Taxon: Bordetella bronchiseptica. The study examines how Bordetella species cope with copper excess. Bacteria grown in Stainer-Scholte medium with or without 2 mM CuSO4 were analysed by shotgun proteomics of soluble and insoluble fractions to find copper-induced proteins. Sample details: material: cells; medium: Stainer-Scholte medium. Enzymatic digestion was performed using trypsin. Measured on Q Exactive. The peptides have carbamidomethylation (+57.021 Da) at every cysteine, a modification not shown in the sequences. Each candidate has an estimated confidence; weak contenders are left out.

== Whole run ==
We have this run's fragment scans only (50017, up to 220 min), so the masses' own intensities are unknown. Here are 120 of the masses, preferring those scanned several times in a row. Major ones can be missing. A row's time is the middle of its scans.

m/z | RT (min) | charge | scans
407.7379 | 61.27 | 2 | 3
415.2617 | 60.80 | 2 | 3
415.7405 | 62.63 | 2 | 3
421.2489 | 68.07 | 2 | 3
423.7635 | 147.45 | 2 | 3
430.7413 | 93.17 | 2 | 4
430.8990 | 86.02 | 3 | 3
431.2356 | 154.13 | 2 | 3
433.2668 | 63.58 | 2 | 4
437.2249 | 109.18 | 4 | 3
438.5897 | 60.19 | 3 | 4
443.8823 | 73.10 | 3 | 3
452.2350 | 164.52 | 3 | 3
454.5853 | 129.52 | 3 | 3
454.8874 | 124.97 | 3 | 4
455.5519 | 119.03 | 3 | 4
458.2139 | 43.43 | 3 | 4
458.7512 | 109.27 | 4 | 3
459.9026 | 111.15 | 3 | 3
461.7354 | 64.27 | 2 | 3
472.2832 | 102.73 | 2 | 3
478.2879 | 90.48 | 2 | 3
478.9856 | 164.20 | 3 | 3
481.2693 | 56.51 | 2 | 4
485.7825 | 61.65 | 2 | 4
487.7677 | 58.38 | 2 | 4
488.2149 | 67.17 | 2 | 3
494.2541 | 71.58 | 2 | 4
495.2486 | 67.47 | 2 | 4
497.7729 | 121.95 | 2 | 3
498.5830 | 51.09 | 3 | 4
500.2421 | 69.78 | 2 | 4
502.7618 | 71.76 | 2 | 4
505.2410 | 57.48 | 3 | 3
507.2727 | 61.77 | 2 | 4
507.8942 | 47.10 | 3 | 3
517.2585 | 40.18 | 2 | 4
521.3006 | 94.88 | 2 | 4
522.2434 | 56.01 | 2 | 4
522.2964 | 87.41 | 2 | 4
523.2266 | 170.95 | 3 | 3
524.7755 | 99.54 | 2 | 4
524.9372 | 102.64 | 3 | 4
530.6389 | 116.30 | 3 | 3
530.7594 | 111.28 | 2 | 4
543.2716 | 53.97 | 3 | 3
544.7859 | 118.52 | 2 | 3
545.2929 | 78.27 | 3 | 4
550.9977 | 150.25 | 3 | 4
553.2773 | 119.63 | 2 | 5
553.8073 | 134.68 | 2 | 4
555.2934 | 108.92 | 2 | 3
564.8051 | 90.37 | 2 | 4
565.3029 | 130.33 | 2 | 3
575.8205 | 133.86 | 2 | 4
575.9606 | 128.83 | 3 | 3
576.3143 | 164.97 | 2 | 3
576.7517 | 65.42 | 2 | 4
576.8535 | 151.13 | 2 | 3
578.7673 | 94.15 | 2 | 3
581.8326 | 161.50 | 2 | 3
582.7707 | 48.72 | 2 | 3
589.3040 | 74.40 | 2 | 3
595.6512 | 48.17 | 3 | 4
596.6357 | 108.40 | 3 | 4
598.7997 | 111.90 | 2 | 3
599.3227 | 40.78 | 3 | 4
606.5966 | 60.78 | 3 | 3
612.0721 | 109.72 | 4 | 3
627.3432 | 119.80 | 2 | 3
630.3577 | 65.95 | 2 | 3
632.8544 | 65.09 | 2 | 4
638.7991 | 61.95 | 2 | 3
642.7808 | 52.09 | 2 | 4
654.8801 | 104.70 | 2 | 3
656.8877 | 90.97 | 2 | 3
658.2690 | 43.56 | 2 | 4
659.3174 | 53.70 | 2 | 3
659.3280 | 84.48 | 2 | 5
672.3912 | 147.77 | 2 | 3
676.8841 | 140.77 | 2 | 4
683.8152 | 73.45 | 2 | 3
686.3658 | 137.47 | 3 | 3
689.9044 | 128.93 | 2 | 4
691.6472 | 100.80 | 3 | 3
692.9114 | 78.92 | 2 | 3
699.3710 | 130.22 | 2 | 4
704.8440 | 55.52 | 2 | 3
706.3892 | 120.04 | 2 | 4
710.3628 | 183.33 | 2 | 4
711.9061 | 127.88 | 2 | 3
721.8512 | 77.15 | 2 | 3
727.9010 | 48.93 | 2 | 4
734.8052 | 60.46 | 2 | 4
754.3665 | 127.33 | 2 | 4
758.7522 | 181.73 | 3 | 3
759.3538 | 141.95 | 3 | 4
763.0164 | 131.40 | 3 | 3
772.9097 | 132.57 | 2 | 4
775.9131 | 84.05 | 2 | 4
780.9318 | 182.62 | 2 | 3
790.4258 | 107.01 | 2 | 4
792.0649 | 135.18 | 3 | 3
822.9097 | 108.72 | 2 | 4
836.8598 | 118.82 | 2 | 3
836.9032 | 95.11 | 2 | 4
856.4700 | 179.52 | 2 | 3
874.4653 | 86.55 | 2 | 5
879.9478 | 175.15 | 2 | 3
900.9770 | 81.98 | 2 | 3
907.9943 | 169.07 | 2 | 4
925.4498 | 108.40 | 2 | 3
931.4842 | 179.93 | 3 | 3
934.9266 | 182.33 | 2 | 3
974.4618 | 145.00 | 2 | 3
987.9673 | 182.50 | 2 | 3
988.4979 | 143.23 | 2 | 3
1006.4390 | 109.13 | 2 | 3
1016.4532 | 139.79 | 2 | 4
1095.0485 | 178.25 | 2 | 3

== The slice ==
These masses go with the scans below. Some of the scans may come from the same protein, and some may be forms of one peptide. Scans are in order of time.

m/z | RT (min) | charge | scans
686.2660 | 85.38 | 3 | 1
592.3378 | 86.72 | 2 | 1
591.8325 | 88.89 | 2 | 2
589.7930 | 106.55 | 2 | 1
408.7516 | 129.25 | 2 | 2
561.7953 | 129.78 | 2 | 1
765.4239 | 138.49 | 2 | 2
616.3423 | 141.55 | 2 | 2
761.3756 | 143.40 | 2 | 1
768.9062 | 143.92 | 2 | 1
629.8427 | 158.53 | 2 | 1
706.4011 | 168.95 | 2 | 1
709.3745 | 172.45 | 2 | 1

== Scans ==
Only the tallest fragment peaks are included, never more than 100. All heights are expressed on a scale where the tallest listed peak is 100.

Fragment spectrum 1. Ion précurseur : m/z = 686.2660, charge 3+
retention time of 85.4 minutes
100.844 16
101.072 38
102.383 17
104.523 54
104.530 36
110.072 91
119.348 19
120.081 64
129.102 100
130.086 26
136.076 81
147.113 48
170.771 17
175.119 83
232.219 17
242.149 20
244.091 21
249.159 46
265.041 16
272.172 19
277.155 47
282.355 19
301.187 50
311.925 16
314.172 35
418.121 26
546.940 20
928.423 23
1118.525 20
Proposed sequence: no reliable match

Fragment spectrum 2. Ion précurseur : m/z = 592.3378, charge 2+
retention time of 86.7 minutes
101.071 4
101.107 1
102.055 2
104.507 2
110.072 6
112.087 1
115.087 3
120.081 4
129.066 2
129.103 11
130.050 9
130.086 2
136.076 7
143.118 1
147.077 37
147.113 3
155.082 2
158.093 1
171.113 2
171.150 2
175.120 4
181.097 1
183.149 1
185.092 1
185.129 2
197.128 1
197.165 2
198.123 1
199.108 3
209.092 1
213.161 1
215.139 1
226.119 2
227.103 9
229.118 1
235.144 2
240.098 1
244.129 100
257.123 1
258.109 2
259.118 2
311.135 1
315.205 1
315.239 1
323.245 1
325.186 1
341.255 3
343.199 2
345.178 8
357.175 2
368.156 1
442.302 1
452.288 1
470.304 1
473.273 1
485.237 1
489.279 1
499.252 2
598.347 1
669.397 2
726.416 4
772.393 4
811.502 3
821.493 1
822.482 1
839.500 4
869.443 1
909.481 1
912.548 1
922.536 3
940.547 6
Proposed sequence: KLVEQAGITPQ (confidence 99%)
Fragment annotation: [(244.129, "y(2)"), (147.077, "y(1)"), (227.103, "y(2)-NH3"), (130.050, "y(1)-NH3"), (345.178, "y(3)"), (940.547, "b(9)"), (839.500, "b(8)"), (726.416, "b(7)"), (101.071, "immonium Q"), (199.108, "TP internal"), (922.536, "b(9)-H2O"), (811.502, "a(8)"), (341.255, "b(3)"), (171.113, "GI internal"), (226.119, "y(2)-H2O"), (357.175, "VEQ internal"), (669.397, "b(6)"), (343.199, "AGIT internal"), (102.055, "immonium E"), (129.066, "y(1)-H2O"), (258.109, "EQ internal"), (197.128, "IT-H2O internal"), (181.097, "TP-H2O internal"), (323.245, "b(3)-H2O"), (912.548, "a(9)"), (452.288, "b(4)-H2O"), (821.493, "b(8)-H2O"), (213.161, "LV internal"), (240.098, "EQ-H2O internal"), (215.139, "IT internal"), (143.118, "GI-CO internal"), (229.118, "VE internal"), (101.107, "a(1)"), (257.123, "QAG internal")]

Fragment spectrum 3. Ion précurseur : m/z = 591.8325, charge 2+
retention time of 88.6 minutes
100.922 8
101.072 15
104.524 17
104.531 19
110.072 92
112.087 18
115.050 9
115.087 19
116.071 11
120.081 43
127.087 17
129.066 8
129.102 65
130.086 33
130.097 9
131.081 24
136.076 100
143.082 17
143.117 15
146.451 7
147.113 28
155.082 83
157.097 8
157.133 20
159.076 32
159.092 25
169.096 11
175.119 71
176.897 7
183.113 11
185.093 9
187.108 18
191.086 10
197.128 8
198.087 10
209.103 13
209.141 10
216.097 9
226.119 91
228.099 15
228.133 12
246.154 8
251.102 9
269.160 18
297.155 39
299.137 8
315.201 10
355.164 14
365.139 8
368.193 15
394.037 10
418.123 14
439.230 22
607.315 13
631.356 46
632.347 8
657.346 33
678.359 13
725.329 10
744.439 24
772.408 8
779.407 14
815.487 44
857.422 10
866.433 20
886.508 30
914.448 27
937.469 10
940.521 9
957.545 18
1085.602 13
Proposed sequence: PGAAAAIGSAAVAR (confidence 99%)
Fragment annotation: [(226.119, "b(3)"), (155.082, "b(2)"), (175.119, "y(1)"), (631.356, "y(7)"), (815.487, "y(9)"), (297.155, "b(4)"), (886.508, "y(10)"), (744.439, "y(8)"), (439.230, "b(6)"), (957.545, "y(11)"), (269.160, "a(4)"), (112.087, "immonium R-NH3"), (127.087, "a(2)"), (368.193, "b(5)"), (1085.602, "y(13)"), (678.359, "b(9)-H2O"), (198.087, "GSA-H2O internal"), (940.521, "y(11)-NH3"), (216.097, "GSA internal"), (246.154, "y(2)")]

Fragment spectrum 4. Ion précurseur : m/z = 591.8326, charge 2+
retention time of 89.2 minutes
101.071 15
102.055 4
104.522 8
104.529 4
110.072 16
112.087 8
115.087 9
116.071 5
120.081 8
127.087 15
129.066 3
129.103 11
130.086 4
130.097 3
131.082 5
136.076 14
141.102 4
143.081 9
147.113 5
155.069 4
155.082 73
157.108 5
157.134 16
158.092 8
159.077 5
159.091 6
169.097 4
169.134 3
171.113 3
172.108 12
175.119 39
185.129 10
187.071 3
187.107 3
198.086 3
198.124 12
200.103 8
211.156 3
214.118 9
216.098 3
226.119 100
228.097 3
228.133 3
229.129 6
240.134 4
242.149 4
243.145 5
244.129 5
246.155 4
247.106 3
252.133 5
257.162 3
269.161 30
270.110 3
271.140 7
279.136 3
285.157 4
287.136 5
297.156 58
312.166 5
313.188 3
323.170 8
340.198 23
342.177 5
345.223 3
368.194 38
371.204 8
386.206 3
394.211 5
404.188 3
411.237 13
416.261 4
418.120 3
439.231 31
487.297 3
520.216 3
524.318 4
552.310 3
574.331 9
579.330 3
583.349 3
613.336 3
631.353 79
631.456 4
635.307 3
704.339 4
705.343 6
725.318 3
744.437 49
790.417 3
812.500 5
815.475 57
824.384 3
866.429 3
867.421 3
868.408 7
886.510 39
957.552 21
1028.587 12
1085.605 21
The same precursor as scan 3. The peaks in common include that scan's y(1), y(2), y(7), y(8), y(9), y(10), y(11) and y(13).
Proposed sequence: PGAAAAIGSAAVAR (confidence 99%)
Fragment annotation: [(226.119, "b(3)"), (631.353, "y(7)"), (155.082, "b(2)"), (297.156, "b(4)"), (815.475, "y(9)"), (744.437, "y(8)"), (886.510, "y(10)"), (175.119, "y(1)"), (368.194, "b(5)"), (439.231, "b(6)"), (269.161, "a(4)"), (340.198, "a(5)"), (957.552, "y(11)"), (1085.605, "y(13)"), (157.134, "AI-CO internal"), (127.087, "a(2)"), (101.071, "GA-CO internal"), (411.237, "a(6)"), (198.124, "a(3)"), (1028.587, "y(12)"), (185.129, "AI internal"), (115.087, "AA-CO internal"), (574.331, "y(6)"), (214.118, "AAA internal"), (143.081, "AA internal"), (200.103, "GAA internal"), (158.092, "y(1)-NH3"), (112.087, "immonium R-NH3"), (271.140, "GAAA internal"), (229.129, "y(2)-NH3"), (159.077, "SA internal"), (287.136, "GSAA internal"), (131.082, "SA-CO internal"), (157.108, "y(1)-H2O"), (285.157, "AAAA internal"), (524.318, "a(7)"), (416.261, "y(4)"), (246.155, "y(2)"), (242.149, "AIG internal"), (552.310, "b(7)"), (313.188, "AAIG internal"), (129.066, "GA internal"), (216.098, "GSA internal"), (487.297, "y(5)"), (198.086, "GSA-H2O internal"), (171.113, "IG internal"), (345.223, "y(3)")]

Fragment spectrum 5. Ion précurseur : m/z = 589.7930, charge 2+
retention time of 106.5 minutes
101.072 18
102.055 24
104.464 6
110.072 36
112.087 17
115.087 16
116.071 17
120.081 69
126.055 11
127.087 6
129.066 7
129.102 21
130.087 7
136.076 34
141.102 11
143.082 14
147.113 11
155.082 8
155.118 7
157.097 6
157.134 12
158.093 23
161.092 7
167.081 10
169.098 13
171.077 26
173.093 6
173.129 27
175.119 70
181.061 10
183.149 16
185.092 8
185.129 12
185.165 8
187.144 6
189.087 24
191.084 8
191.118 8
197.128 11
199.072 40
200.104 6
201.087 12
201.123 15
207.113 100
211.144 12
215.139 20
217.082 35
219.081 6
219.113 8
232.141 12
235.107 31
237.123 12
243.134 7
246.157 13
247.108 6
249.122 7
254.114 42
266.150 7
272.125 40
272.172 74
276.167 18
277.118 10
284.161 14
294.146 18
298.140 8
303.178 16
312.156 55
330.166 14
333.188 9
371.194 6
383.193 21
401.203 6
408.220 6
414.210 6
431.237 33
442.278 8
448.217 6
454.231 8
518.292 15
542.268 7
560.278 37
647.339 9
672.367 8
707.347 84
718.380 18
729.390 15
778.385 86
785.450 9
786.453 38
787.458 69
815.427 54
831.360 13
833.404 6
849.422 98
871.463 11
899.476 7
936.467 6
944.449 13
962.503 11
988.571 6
Proposed sequence: ESIAAFEQAGR (confidence 99%)
Fragment annotation: [(849.422, "y(8)"), (778.385, "y(7)"), (707.347, "y(6)"), (175.119, "y(1)"), (120.081, "immonium F"), (312.156, "b(3)-H2O"), (199.072, "b(2)-H2O"), (560.278, "y(5)"), (217.082, "b(2)"), (431.237, "y(4)"), (173.129, "SI-CO internal"), (102.055, "a(1)"), (189.087, "a(2)"), (158.093, "y(1)-NH3"), (383.193, "b(4)-H2O"), (101.072, "immonium Q"), (112.087, "immonium R-NH3"), (303.178, "y(3)"), (115.087, "AA-CO internal"), (201.123, "SI internal"), (330.166, "b(3)"), (143.082, "AA internal"), (232.141, "y(2)"), (157.134, "IA-CO internal"), (185.129, "IA internal"), (962.503, "y(9)"), (277.118, "FE internal"), (191.118, "AF-CO internal"), (219.113, "AF internal"), (454.231, "b(5)-H2O"), (249.122, "FE-CO internal"), (542.268, "y(5)-H2O"), (129.066, "AG internal"), (414.210, "y(4)-NH3"), (401.203, "b(4)"), (200.104, "QA internal")]

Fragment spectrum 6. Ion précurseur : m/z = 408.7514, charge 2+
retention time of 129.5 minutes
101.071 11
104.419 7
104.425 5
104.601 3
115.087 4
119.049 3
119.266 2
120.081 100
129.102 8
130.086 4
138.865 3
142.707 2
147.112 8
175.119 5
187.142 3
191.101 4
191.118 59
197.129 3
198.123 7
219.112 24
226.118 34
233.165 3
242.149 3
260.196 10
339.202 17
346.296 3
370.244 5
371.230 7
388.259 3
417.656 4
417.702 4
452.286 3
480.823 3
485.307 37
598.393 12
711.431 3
Proposed sequence: AFLPQLK (confidence 99%)
Fragment annotation: [(120.081, "immonium F"), (191.118, "a(2)"), (485.307, "y(4)"), (226.118, "PQ internal"), (219.112, "b(2)"), (339.202, "LPQ internal"), (598.393, "y(5)"), (101.071, "immonium Q"), (260.196, "y(2)"), (147.112, "y(1)"), (129.102, "y(1)-H2O"), (371.230, "y(3)-NH3"), (198.123, "PQ-CO internal"), (370.244, "y(3)-H2O"), (130.086, "y(1)-NH3"), (242.149, "QL internal"), (388.259, "y(3)"), (452.286, "LPQL internal")]

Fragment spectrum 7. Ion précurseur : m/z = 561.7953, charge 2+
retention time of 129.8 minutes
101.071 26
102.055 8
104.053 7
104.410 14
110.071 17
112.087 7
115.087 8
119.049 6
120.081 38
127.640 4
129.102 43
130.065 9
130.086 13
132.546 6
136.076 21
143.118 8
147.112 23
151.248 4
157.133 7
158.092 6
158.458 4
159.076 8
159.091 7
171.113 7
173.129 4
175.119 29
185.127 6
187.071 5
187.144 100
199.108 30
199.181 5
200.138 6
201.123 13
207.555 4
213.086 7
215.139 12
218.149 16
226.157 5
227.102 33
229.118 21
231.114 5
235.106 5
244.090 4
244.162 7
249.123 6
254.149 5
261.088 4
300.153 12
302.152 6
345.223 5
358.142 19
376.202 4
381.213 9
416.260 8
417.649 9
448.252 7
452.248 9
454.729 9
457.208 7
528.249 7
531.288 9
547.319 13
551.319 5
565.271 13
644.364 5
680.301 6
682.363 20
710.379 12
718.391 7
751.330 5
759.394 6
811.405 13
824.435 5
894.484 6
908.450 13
Proposed sequence: TLPEMVAYAK (confidence 99%)
Fragment annotation: [(187.144, "a(2)"), (129.102, "y(1)-H2O"), (147.112, "y(1)"), (136.076, "immonium Y"), (682.363, "y(6)"), (358.142, "PEM internal"), (218.149, "y(2)"), (811.405, "y(7)"), (201.123, "y(2)-NH3"), (130.086, "y(1)-NH3"), (908.450, "y(8)"), (215.139, "b(2)"), (381.213, "y(3)"), (454.729, "y(8) 2+"), (452.248, "y(4)"), (102.055, "immonium E"), (528.249, "PEMVA internal"), (457.208, "PEMV internal"), (104.053, "immonium M"), (302.152, "MVA internal"), (200.138, "y(2)-H2O"), (551.319, "y(5)")]

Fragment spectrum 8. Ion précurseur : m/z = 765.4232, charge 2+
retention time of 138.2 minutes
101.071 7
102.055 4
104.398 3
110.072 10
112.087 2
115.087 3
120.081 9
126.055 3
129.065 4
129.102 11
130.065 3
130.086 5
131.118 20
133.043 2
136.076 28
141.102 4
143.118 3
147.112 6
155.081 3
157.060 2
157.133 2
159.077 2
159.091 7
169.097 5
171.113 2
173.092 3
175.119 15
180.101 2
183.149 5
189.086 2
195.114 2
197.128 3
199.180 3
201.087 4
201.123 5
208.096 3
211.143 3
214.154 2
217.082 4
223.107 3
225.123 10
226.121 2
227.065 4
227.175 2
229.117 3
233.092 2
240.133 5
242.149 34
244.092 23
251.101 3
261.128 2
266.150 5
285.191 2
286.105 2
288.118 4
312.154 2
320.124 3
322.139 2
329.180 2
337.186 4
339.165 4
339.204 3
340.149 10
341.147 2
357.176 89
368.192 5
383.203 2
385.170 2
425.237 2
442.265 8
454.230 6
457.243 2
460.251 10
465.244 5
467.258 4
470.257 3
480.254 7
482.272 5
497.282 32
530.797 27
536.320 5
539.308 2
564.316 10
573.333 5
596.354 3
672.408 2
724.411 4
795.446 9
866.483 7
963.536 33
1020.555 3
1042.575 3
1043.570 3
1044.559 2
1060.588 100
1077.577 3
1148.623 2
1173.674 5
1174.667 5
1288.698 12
Proposed sequence: LQDLPPAAQVPGPAR (confidence 99%)
Fragment annotation: [(1060.588, "y(11)"), (357.176, "b(3)"), (242.149, "b(2)"), (963.536, "y(10)"), (497.282, "y(5)"), (530.797, "y(11) 2+"), (244.092, "QD internal"), (175.119, "y(1)"), (1288.698, "y(13)"), (340.149, "b(3)-NH3"), (225.123, "b(2)-NH3"), (564.316, "PPAAQV internal"), (795.446, "y(8)"), (442.265, "a(4)"), (866.483, "y(9)"), (101.071, "immonium Q"), (480.254, "y(5)-NH3"), (454.230, "QDLP internal"), (368.192, "PAAQ internal"), (482.272, "y(10) 2+"), (169.097, "PA internal"), (465.244, "PPAAQ internal"), (201.123, "DL-CO internal"), (183.149, "LP-CO internal"), (266.150, "PPA internal"), (240.133, "PAA internal"), (1173.674, "y(12)"), (339.165, "b(3)-H2O"), (724.411, "y(7)"), (141.102, "PA-CO internal"), (467.258, "PAAQV internal"), (337.186, "PPAA internal"), (596.354, "y(6)"), (155.081, "PG internal"), (211.143, "LP internal"), (197.128, "VP internal"), (229.117, "DL internal"), (1043.570, "y(11)-NH3"), (470.257, "b(4)"), (112.087, "immonium R-NH3"), (383.203, "y(4)-NH3"), (214.154, "a(2)"), (329.180, "a(3)"), (195.114, "PP internal")]
Probable second peptide in the scan: YSSEALGDYCAGPNHVLPTSR [z=3] - b(2) 251.101, y(4) 460.251, y(5) 573.333, y(9) 1020.555, y(10) 1077.577

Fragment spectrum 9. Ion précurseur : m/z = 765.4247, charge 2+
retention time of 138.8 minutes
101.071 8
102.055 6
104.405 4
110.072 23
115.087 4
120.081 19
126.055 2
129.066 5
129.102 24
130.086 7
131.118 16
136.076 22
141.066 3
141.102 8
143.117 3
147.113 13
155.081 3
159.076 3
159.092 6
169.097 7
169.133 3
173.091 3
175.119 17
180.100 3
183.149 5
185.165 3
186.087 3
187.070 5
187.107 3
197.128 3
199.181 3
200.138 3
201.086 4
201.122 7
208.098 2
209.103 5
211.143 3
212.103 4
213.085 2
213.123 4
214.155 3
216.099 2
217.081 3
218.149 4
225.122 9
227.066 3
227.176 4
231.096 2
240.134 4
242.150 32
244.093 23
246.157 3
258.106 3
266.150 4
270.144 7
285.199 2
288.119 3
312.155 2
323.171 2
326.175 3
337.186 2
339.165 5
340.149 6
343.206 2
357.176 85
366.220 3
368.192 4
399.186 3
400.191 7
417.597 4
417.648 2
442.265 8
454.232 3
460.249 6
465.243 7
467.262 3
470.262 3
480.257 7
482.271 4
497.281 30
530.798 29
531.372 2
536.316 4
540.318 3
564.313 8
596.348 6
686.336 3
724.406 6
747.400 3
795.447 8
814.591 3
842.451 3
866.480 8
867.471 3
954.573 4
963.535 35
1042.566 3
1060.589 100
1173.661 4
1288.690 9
The same precursor as scan 8. Recurring here: scan 8's y(8), y(9), y(10), y(10) 2+, y(11), y(11) 2+, y(12) and y(13).
Proposed sequence: LQDLPPAAQVPGPAR (confidence 99%)
Fragment annotation: [(1060.589, "y(11)"), (357.176, "b(3)"), (963.535, "y(10)"), (242.150, "b(2)"), (497.281, "y(5)"), (530.798, "y(11) 2+"), (244.093, "QD internal"), (175.119, "y(1)"), (1288.690, "y(13)"), (225.122, "b(2)-NH3"), (795.447, "y(8)"), (141.102, "PA-CO internal"), (564.313, "PPAAQV internal"), (101.071, "immonium Q"), (866.480, "y(9)"), (442.265, "a(4)"), (465.243, "PPAAQ internal"), (169.097, "PA internal"), (480.257, "y(5)-NH3"), (724.406, "y(7)"), (596.348, "y(6)"), (340.149, "b(3)-NH3"), (183.149, "LP-CO internal"), (339.165, "b(3)-H2O"), (1173.661, "y(12)"), (266.150, "PPA internal"), (240.134, "PAA internal"), (482.271, "y(10) 2+"), (368.192, "PAAQ internal"), (169.133, "VP-CO internal"), (467.262, "PAAQV internal"), (214.155, "a(2)"), (155.081, "PG internal"), (197.128, "VP internal"), (246.157, "y(2)"), (211.143, "LP internal"), (470.262, "b(4)"), (216.099, "QD-CO internal"), (337.186, "PPAA internal"), (343.206, "y(3)"), (323.171, "PGPA internal")]

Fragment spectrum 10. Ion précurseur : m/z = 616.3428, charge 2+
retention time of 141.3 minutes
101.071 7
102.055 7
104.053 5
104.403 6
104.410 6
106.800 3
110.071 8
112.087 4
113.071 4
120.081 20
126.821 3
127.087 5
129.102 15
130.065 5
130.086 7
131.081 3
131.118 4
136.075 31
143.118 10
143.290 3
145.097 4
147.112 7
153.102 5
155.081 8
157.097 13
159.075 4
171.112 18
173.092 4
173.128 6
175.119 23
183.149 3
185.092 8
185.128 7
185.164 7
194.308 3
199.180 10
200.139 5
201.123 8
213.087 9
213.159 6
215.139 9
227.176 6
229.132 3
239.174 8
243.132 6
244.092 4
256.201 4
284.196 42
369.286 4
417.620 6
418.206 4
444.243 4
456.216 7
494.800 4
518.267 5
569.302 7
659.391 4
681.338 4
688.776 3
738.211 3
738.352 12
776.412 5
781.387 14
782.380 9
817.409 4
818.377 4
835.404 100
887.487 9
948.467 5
Proposed sequence: LGLIPGYGGTQR (confidence 99%)
Fragment annotation: [(835.404, "y(8)"), (284.196, "b(3)"), (136.075, "immonium Y"), (175.119, "y(1)"), (171.112, "b(2)"), (738.352, "y(7)"), (199.180, "LI-CO internal"), (143.118, "a(2)"), (155.081, "PG internal"), (101.071, "immonium Q"), (227.176, "LI internal"), (127.087, "PG-CO internal"), (153.102, "b(2)-H2O"), (518.267, "y(5)"), (112.087, "immonium R-NH3"), (818.377, "y(8)-NH3"), (418.206, "y(8) 2+"), (256.201, "a(3)"), (159.075, "GT internal"), (131.081, "GT-CO internal")]

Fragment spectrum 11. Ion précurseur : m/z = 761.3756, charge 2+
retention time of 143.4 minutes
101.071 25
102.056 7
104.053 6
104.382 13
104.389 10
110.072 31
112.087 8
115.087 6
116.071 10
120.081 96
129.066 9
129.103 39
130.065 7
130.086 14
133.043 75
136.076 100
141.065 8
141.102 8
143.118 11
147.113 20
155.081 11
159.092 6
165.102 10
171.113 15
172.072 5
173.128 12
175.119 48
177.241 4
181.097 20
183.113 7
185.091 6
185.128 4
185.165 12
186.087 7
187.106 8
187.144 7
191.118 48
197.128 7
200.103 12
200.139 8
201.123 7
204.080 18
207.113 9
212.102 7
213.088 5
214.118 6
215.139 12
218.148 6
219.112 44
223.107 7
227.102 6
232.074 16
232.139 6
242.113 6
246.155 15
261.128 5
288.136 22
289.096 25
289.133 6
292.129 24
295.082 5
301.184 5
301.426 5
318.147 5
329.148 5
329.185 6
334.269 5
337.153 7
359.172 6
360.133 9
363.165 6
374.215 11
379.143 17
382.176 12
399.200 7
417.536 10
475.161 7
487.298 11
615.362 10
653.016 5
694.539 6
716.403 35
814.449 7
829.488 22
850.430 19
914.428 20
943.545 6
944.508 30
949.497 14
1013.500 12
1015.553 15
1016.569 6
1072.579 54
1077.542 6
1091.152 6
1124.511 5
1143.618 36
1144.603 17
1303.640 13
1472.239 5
Proposed sequence: AFCAGADITQLQAR (confidence 99%)
Fragment annotation: [(120.081, "immonium F"), (133.043, "immonium C(cam)"), (1072.579, "y(10)"), (191.118, "a(2)"), (175.119, "y(1)"), (219.112, "b(2)"), (1143.618, "y(11)"), (716.403, "y(6)"), (944.508, "y(8)"), (101.071, "immonium Q"), (289.096, "CAG internal"), (829.488, "y(7)"), (379.143, "b(3)"), (1015.553, "y(9)"), (246.155, "y(2)"), (1303.640, "y(12)"), (200.103, "AGA internal"), (487.298, "y(4)"), (374.215, "y(3)"), (615.362, "y(5)"), (360.133, "CAGA internal"), (112.087, "immonium R-NH3")]

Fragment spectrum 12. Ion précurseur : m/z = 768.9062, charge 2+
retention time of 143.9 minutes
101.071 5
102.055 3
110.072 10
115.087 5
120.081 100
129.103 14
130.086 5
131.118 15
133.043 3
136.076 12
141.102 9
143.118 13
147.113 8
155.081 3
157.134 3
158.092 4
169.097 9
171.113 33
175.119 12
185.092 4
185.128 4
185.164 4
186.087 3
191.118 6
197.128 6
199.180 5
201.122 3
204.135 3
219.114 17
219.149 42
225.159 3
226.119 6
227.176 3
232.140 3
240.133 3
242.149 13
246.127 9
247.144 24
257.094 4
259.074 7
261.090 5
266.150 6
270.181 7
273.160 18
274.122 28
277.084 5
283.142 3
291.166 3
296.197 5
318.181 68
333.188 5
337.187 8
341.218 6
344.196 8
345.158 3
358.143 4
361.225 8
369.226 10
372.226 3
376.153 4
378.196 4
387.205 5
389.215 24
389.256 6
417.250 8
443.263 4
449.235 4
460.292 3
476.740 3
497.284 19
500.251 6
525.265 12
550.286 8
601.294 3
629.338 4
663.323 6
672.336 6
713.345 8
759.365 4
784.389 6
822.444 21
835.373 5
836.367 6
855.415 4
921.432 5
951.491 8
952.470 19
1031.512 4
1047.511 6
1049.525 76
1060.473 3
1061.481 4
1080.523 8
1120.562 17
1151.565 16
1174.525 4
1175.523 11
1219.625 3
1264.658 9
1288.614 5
Proposed sequence: VAFVAPPAAYTASSGK (confidence 99%)
Fragment annotation: [(120.081, "immonium F"), (1049.525, "y(11)"), (318.181, "b(3)"), (171.113, "b(2)"), (389.215, "AFVA internal"), (952.470, "y(10)"), (219.114, "AF internal"), (1120.562, "y(12)"), (129.103, "y(1)-H2O"), (143.118, "a(2)"), (525.265, "y(11) 2+"), (136.076, "immonium Y"), (141.102, "AP-CO internal"), (169.097, "AP internal"), (713.345, "y(7)"), (147.113, "y(1)"), (337.187, "APPA internal"), (417.250, "b(4)"), (550.286, "y(6)"), (784.389, "y(8)"), (191.118, "AF-CO internal"), (500.251, "PPAAY internal"), (389.256, "a(4)"), (266.150, "APP internal"), (130.086, "y(1)-NH3"), (1031.512, "y(11)-H2O"), (855.415, "y(9)"), (378.196, "y(4)"), (449.235, "y(5)"), (204.135, "y(2)"), (476.740, "y(10) 2+"), (291.166, "y(3)"), (601.294, "PPAAYT internal"), (240.133, "PAA internal"), (1219.625, "y(13)")]
Probable second peptide in the scan: FVIGGPQGDCGLTGR [z=2] - y(1) 175.119, y(2) 232.140, b(2) 247.144, y(3) 333.188, y(6) 663.323, y(8) 835.373, y(12) 1174.525

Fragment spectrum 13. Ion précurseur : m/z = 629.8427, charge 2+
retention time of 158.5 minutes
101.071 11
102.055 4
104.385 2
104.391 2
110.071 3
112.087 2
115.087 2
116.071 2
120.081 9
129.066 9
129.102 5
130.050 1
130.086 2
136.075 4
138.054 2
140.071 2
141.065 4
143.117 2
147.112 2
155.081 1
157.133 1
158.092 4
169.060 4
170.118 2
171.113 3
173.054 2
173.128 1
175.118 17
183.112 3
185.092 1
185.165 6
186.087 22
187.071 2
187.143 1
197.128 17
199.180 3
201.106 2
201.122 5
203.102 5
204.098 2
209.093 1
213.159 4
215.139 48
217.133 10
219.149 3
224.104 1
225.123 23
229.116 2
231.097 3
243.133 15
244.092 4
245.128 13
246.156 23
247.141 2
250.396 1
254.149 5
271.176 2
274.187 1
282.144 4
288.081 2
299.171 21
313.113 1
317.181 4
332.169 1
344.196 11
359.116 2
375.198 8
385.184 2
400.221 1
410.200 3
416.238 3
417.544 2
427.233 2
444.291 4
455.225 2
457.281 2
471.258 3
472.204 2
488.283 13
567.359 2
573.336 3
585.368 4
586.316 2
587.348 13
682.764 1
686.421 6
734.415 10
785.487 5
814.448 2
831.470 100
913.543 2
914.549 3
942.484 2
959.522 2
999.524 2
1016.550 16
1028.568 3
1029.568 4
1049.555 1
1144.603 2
Proposed sequence: ELGQPFVIEAR (confidence 99%)
Fragment annotation: [(831.470, "y(7)"), (215.139, "a(2)"), (246.156, "y(2)"), (225.123, "b(2)-H2O"), (186.087, "GQ internal"), (299.171, "LGQ internal"), (175.118, "y(1)"), (1016.550, "y(9)"), (243.133, "b(2)"), (245.128, "PF internal"), (587.348, "y(5)"), (488.283, "y(4)"), (344.196, "PFV internal"), (101.071, "immonium Q"), (217.133, "PF-CO internal"), (734.415, "y(6)"), (120.081, "immonium F"), (375.198, "y(3)"), (185.165, "VI-CO internal"), (282.144, "b(3)-H2O"), (158.092, "y(1)-NH3"), (102.055, "a(1)"), (213.159, "VI internal"), (416.238, "y(7) 2+"), (471.258, "y(4)-NH3"), (171.113, "LG internal"), (410.200, "b(4)-H2O"), (219.149, "FV-CO internal"), (999.524, "y(9)-NH3"), (457.281, "PFVI internal"), (959.522, "y(8)"), (814.448, "y(7)-NH3"), (112.087, "immonium R-NH3"), (143.117, "LG-CO internal"), (247.141, "FV internal")]

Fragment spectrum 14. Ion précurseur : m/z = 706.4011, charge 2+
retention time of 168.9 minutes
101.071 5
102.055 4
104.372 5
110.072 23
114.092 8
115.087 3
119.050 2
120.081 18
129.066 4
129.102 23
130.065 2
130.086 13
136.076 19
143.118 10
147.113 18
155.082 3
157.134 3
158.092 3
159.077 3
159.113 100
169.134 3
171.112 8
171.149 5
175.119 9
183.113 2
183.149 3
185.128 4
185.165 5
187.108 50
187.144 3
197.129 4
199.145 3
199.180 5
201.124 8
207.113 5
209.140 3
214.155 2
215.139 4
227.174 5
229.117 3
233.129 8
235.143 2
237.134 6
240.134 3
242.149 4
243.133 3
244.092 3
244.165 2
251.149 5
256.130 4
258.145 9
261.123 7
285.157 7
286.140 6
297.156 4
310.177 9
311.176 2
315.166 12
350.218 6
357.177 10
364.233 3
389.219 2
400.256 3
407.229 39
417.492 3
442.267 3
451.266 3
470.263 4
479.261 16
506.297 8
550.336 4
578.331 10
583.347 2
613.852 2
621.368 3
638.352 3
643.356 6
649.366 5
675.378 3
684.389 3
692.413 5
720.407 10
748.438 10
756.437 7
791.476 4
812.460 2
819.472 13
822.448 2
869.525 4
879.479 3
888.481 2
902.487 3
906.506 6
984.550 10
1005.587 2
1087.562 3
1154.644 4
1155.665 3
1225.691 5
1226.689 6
Proposed sequence: SVAGIDILHVPYK (confidence 99%)
Fragment annotation: [(159.113, "a(2)"), (187.108, "b(2)"), (407.229, "y(3)"), (110.072, "immonium H"), (129.102, "y(1)-H2O"), (136.076, "immonium Y"), (147.113, "y(1)"), (479.261, "DILH internal"), (130.086, "y(1)-NH3"), (315.166, "b(4)"), (984.550, "y(8)"), (357.177, "AGID internal"), (143.118, "VA-CO internal"), (258.145, "b(3)"), (310.177, "y(2)"), (171.112, "VA internal"), (506.297, "y(4)"), (201.124, "ID-CO internal"), (233.129, "PY-CO internal"), (261.123, "PY internal"), (756.437, "y(6)"), (350.218, "LHV internal"), (286.140, "GID internal"), (237.134, "HV internal"), (906.506, "b(9)"), (1226.689, "y(11) isotope"), (643.356, "y(5)"), (101.071, "AG-CO internal"), (1225.691, "y(11)"), (199.180, "IL-CO internal"), (227.174, "IL internal"), (251.149, "LH internal"), (242.149, "AGI internal"), (869.525, "y(7)"), (197.129, "VP internal"), (129.066, "AG internal"), (297.156, "b(4)-H2O"), (364.233, "ILH internal"), (169.134, "VP-CO internal"), (229.117, "ID internal"), (209.140, "HV-CO internal"), (240.134, "b(3)-H2O"), (638.352, "b(7)-H2O"), (389.219, "y(3)-H2O")]

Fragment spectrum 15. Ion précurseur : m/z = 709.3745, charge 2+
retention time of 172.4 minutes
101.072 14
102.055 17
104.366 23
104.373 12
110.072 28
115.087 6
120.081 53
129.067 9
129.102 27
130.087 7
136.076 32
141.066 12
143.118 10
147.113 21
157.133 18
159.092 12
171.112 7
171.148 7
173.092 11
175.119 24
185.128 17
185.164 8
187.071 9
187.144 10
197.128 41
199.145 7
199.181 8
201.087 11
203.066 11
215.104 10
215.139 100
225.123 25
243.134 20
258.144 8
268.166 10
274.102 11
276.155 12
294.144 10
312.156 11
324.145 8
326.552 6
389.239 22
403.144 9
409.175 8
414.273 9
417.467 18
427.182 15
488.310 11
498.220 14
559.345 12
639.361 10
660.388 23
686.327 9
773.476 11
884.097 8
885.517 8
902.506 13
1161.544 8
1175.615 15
Proposed sequence: ELSDAEITAVIEK (confidence 99%)
Fragment annotation: [(215.139, "a(2)"), (129.102, "y(1)-H2O"), (225.123, "b(2)-H2O"), (660.388, "y(6)"), (389.239, "y(3)"), (147.113, "y(1)"), (243.134, "b(2)"), (102.055, "a(1)"), (1175.615, "y(11)"), (427.182, "b(4)-H2O"), (498.220, "b(5)-H2O"), (276.155, "y(2)"), (559.345, "y(5)"), (488.310, "y(4)"), (773.476, "y(7)"), (274.102, "SDA internal"), (312.156, "b(3)-H2O"), (403.144, "SDAE internal"), (258.144, "y(2)-H2O"), (130.087, "y(1)-NH3")]

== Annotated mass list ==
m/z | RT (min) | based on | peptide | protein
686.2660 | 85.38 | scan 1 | no label | -
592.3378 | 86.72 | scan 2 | KLVEQAGITPQ | Tripartite tricarboxylate transporter family receptor (A0ABR4R8L5)
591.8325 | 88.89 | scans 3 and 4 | PGAAAAIGSAAVAR | Tripartite tricarboxylate transporter family receptor (A0ABR4R8L5)
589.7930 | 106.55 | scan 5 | ESIAAFEQAGR | YqeY-like protein (A0ABR4RCT2)
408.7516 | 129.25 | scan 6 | AFLPQLK | 2-methylaconitate cis-trans isomerase PrpF (A0A0H3LSE3)
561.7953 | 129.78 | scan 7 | TLPEMVAYAK | Tripartite tricarboxylate transporter family receptor (A0ABR4R8L5)
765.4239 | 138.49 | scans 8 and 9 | LQDLPPAAQVPGPAR | 2-methylaconitate cis-trans isomerase PrpF (A0A0H3LSE3)
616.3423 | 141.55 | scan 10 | LGLIPGYGGTQR | Enoyl-CoA hydratase/isomerase family protein (A0ABR4RK04)
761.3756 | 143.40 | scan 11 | AFCAGADITQLQAR | Enoyl-CoA hydratase/isomerase family protein (A0ABR4RK04)
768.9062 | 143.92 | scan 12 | VAFVAPPAAYTASSGK | 2-methylaconitate cis-trans isomerase PrpF (A0A0H3LSE3)
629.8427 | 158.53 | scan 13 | ELGQPFVIEAR | Tripartite tricarboxylate transporter family receptor (A0ABR4R8L5)
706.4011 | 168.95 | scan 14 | SVAGIDILHVPYK | Tripartite tricarboxylate transporter family receptor (A0ABR4R8L5)
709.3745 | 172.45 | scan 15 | ELSDAEITAVIEK | YqeY-like protein (A0ABR4RCT2)

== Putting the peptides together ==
- Scans 2, 3, 4, 7, 13 and 14: 5 peptides of Tripartite tricarboxylate transporter family receptor (L490_1384, A0ABR4R8L5). These scans cover residues 58-82, 138-147, 173-185 and 313-323 of its 323 residues.
- Scans 5 and 15: 2 peptides of YqeY-like protein (L490_2914, A0ABR4RCT2). These scans cover residues 46-58 and 65-75 of its 154 residues.
- Scans 6, 8, 9 and 12: 3 peptides of 2-methylaconitate cis-trans isomerase PrpF (BB3688, A0A0H3LSE3). These scans cover residues 2-8, 26-40 and 279-294 of its 396 residues.
- Scans 10 and 11: 2 peptides of Enoyl-CoA hydratase/isomerase family protein (L490_4586, A0ABR4RK04). These scans cover residues 57-70 and 133-144 of its 256 residues.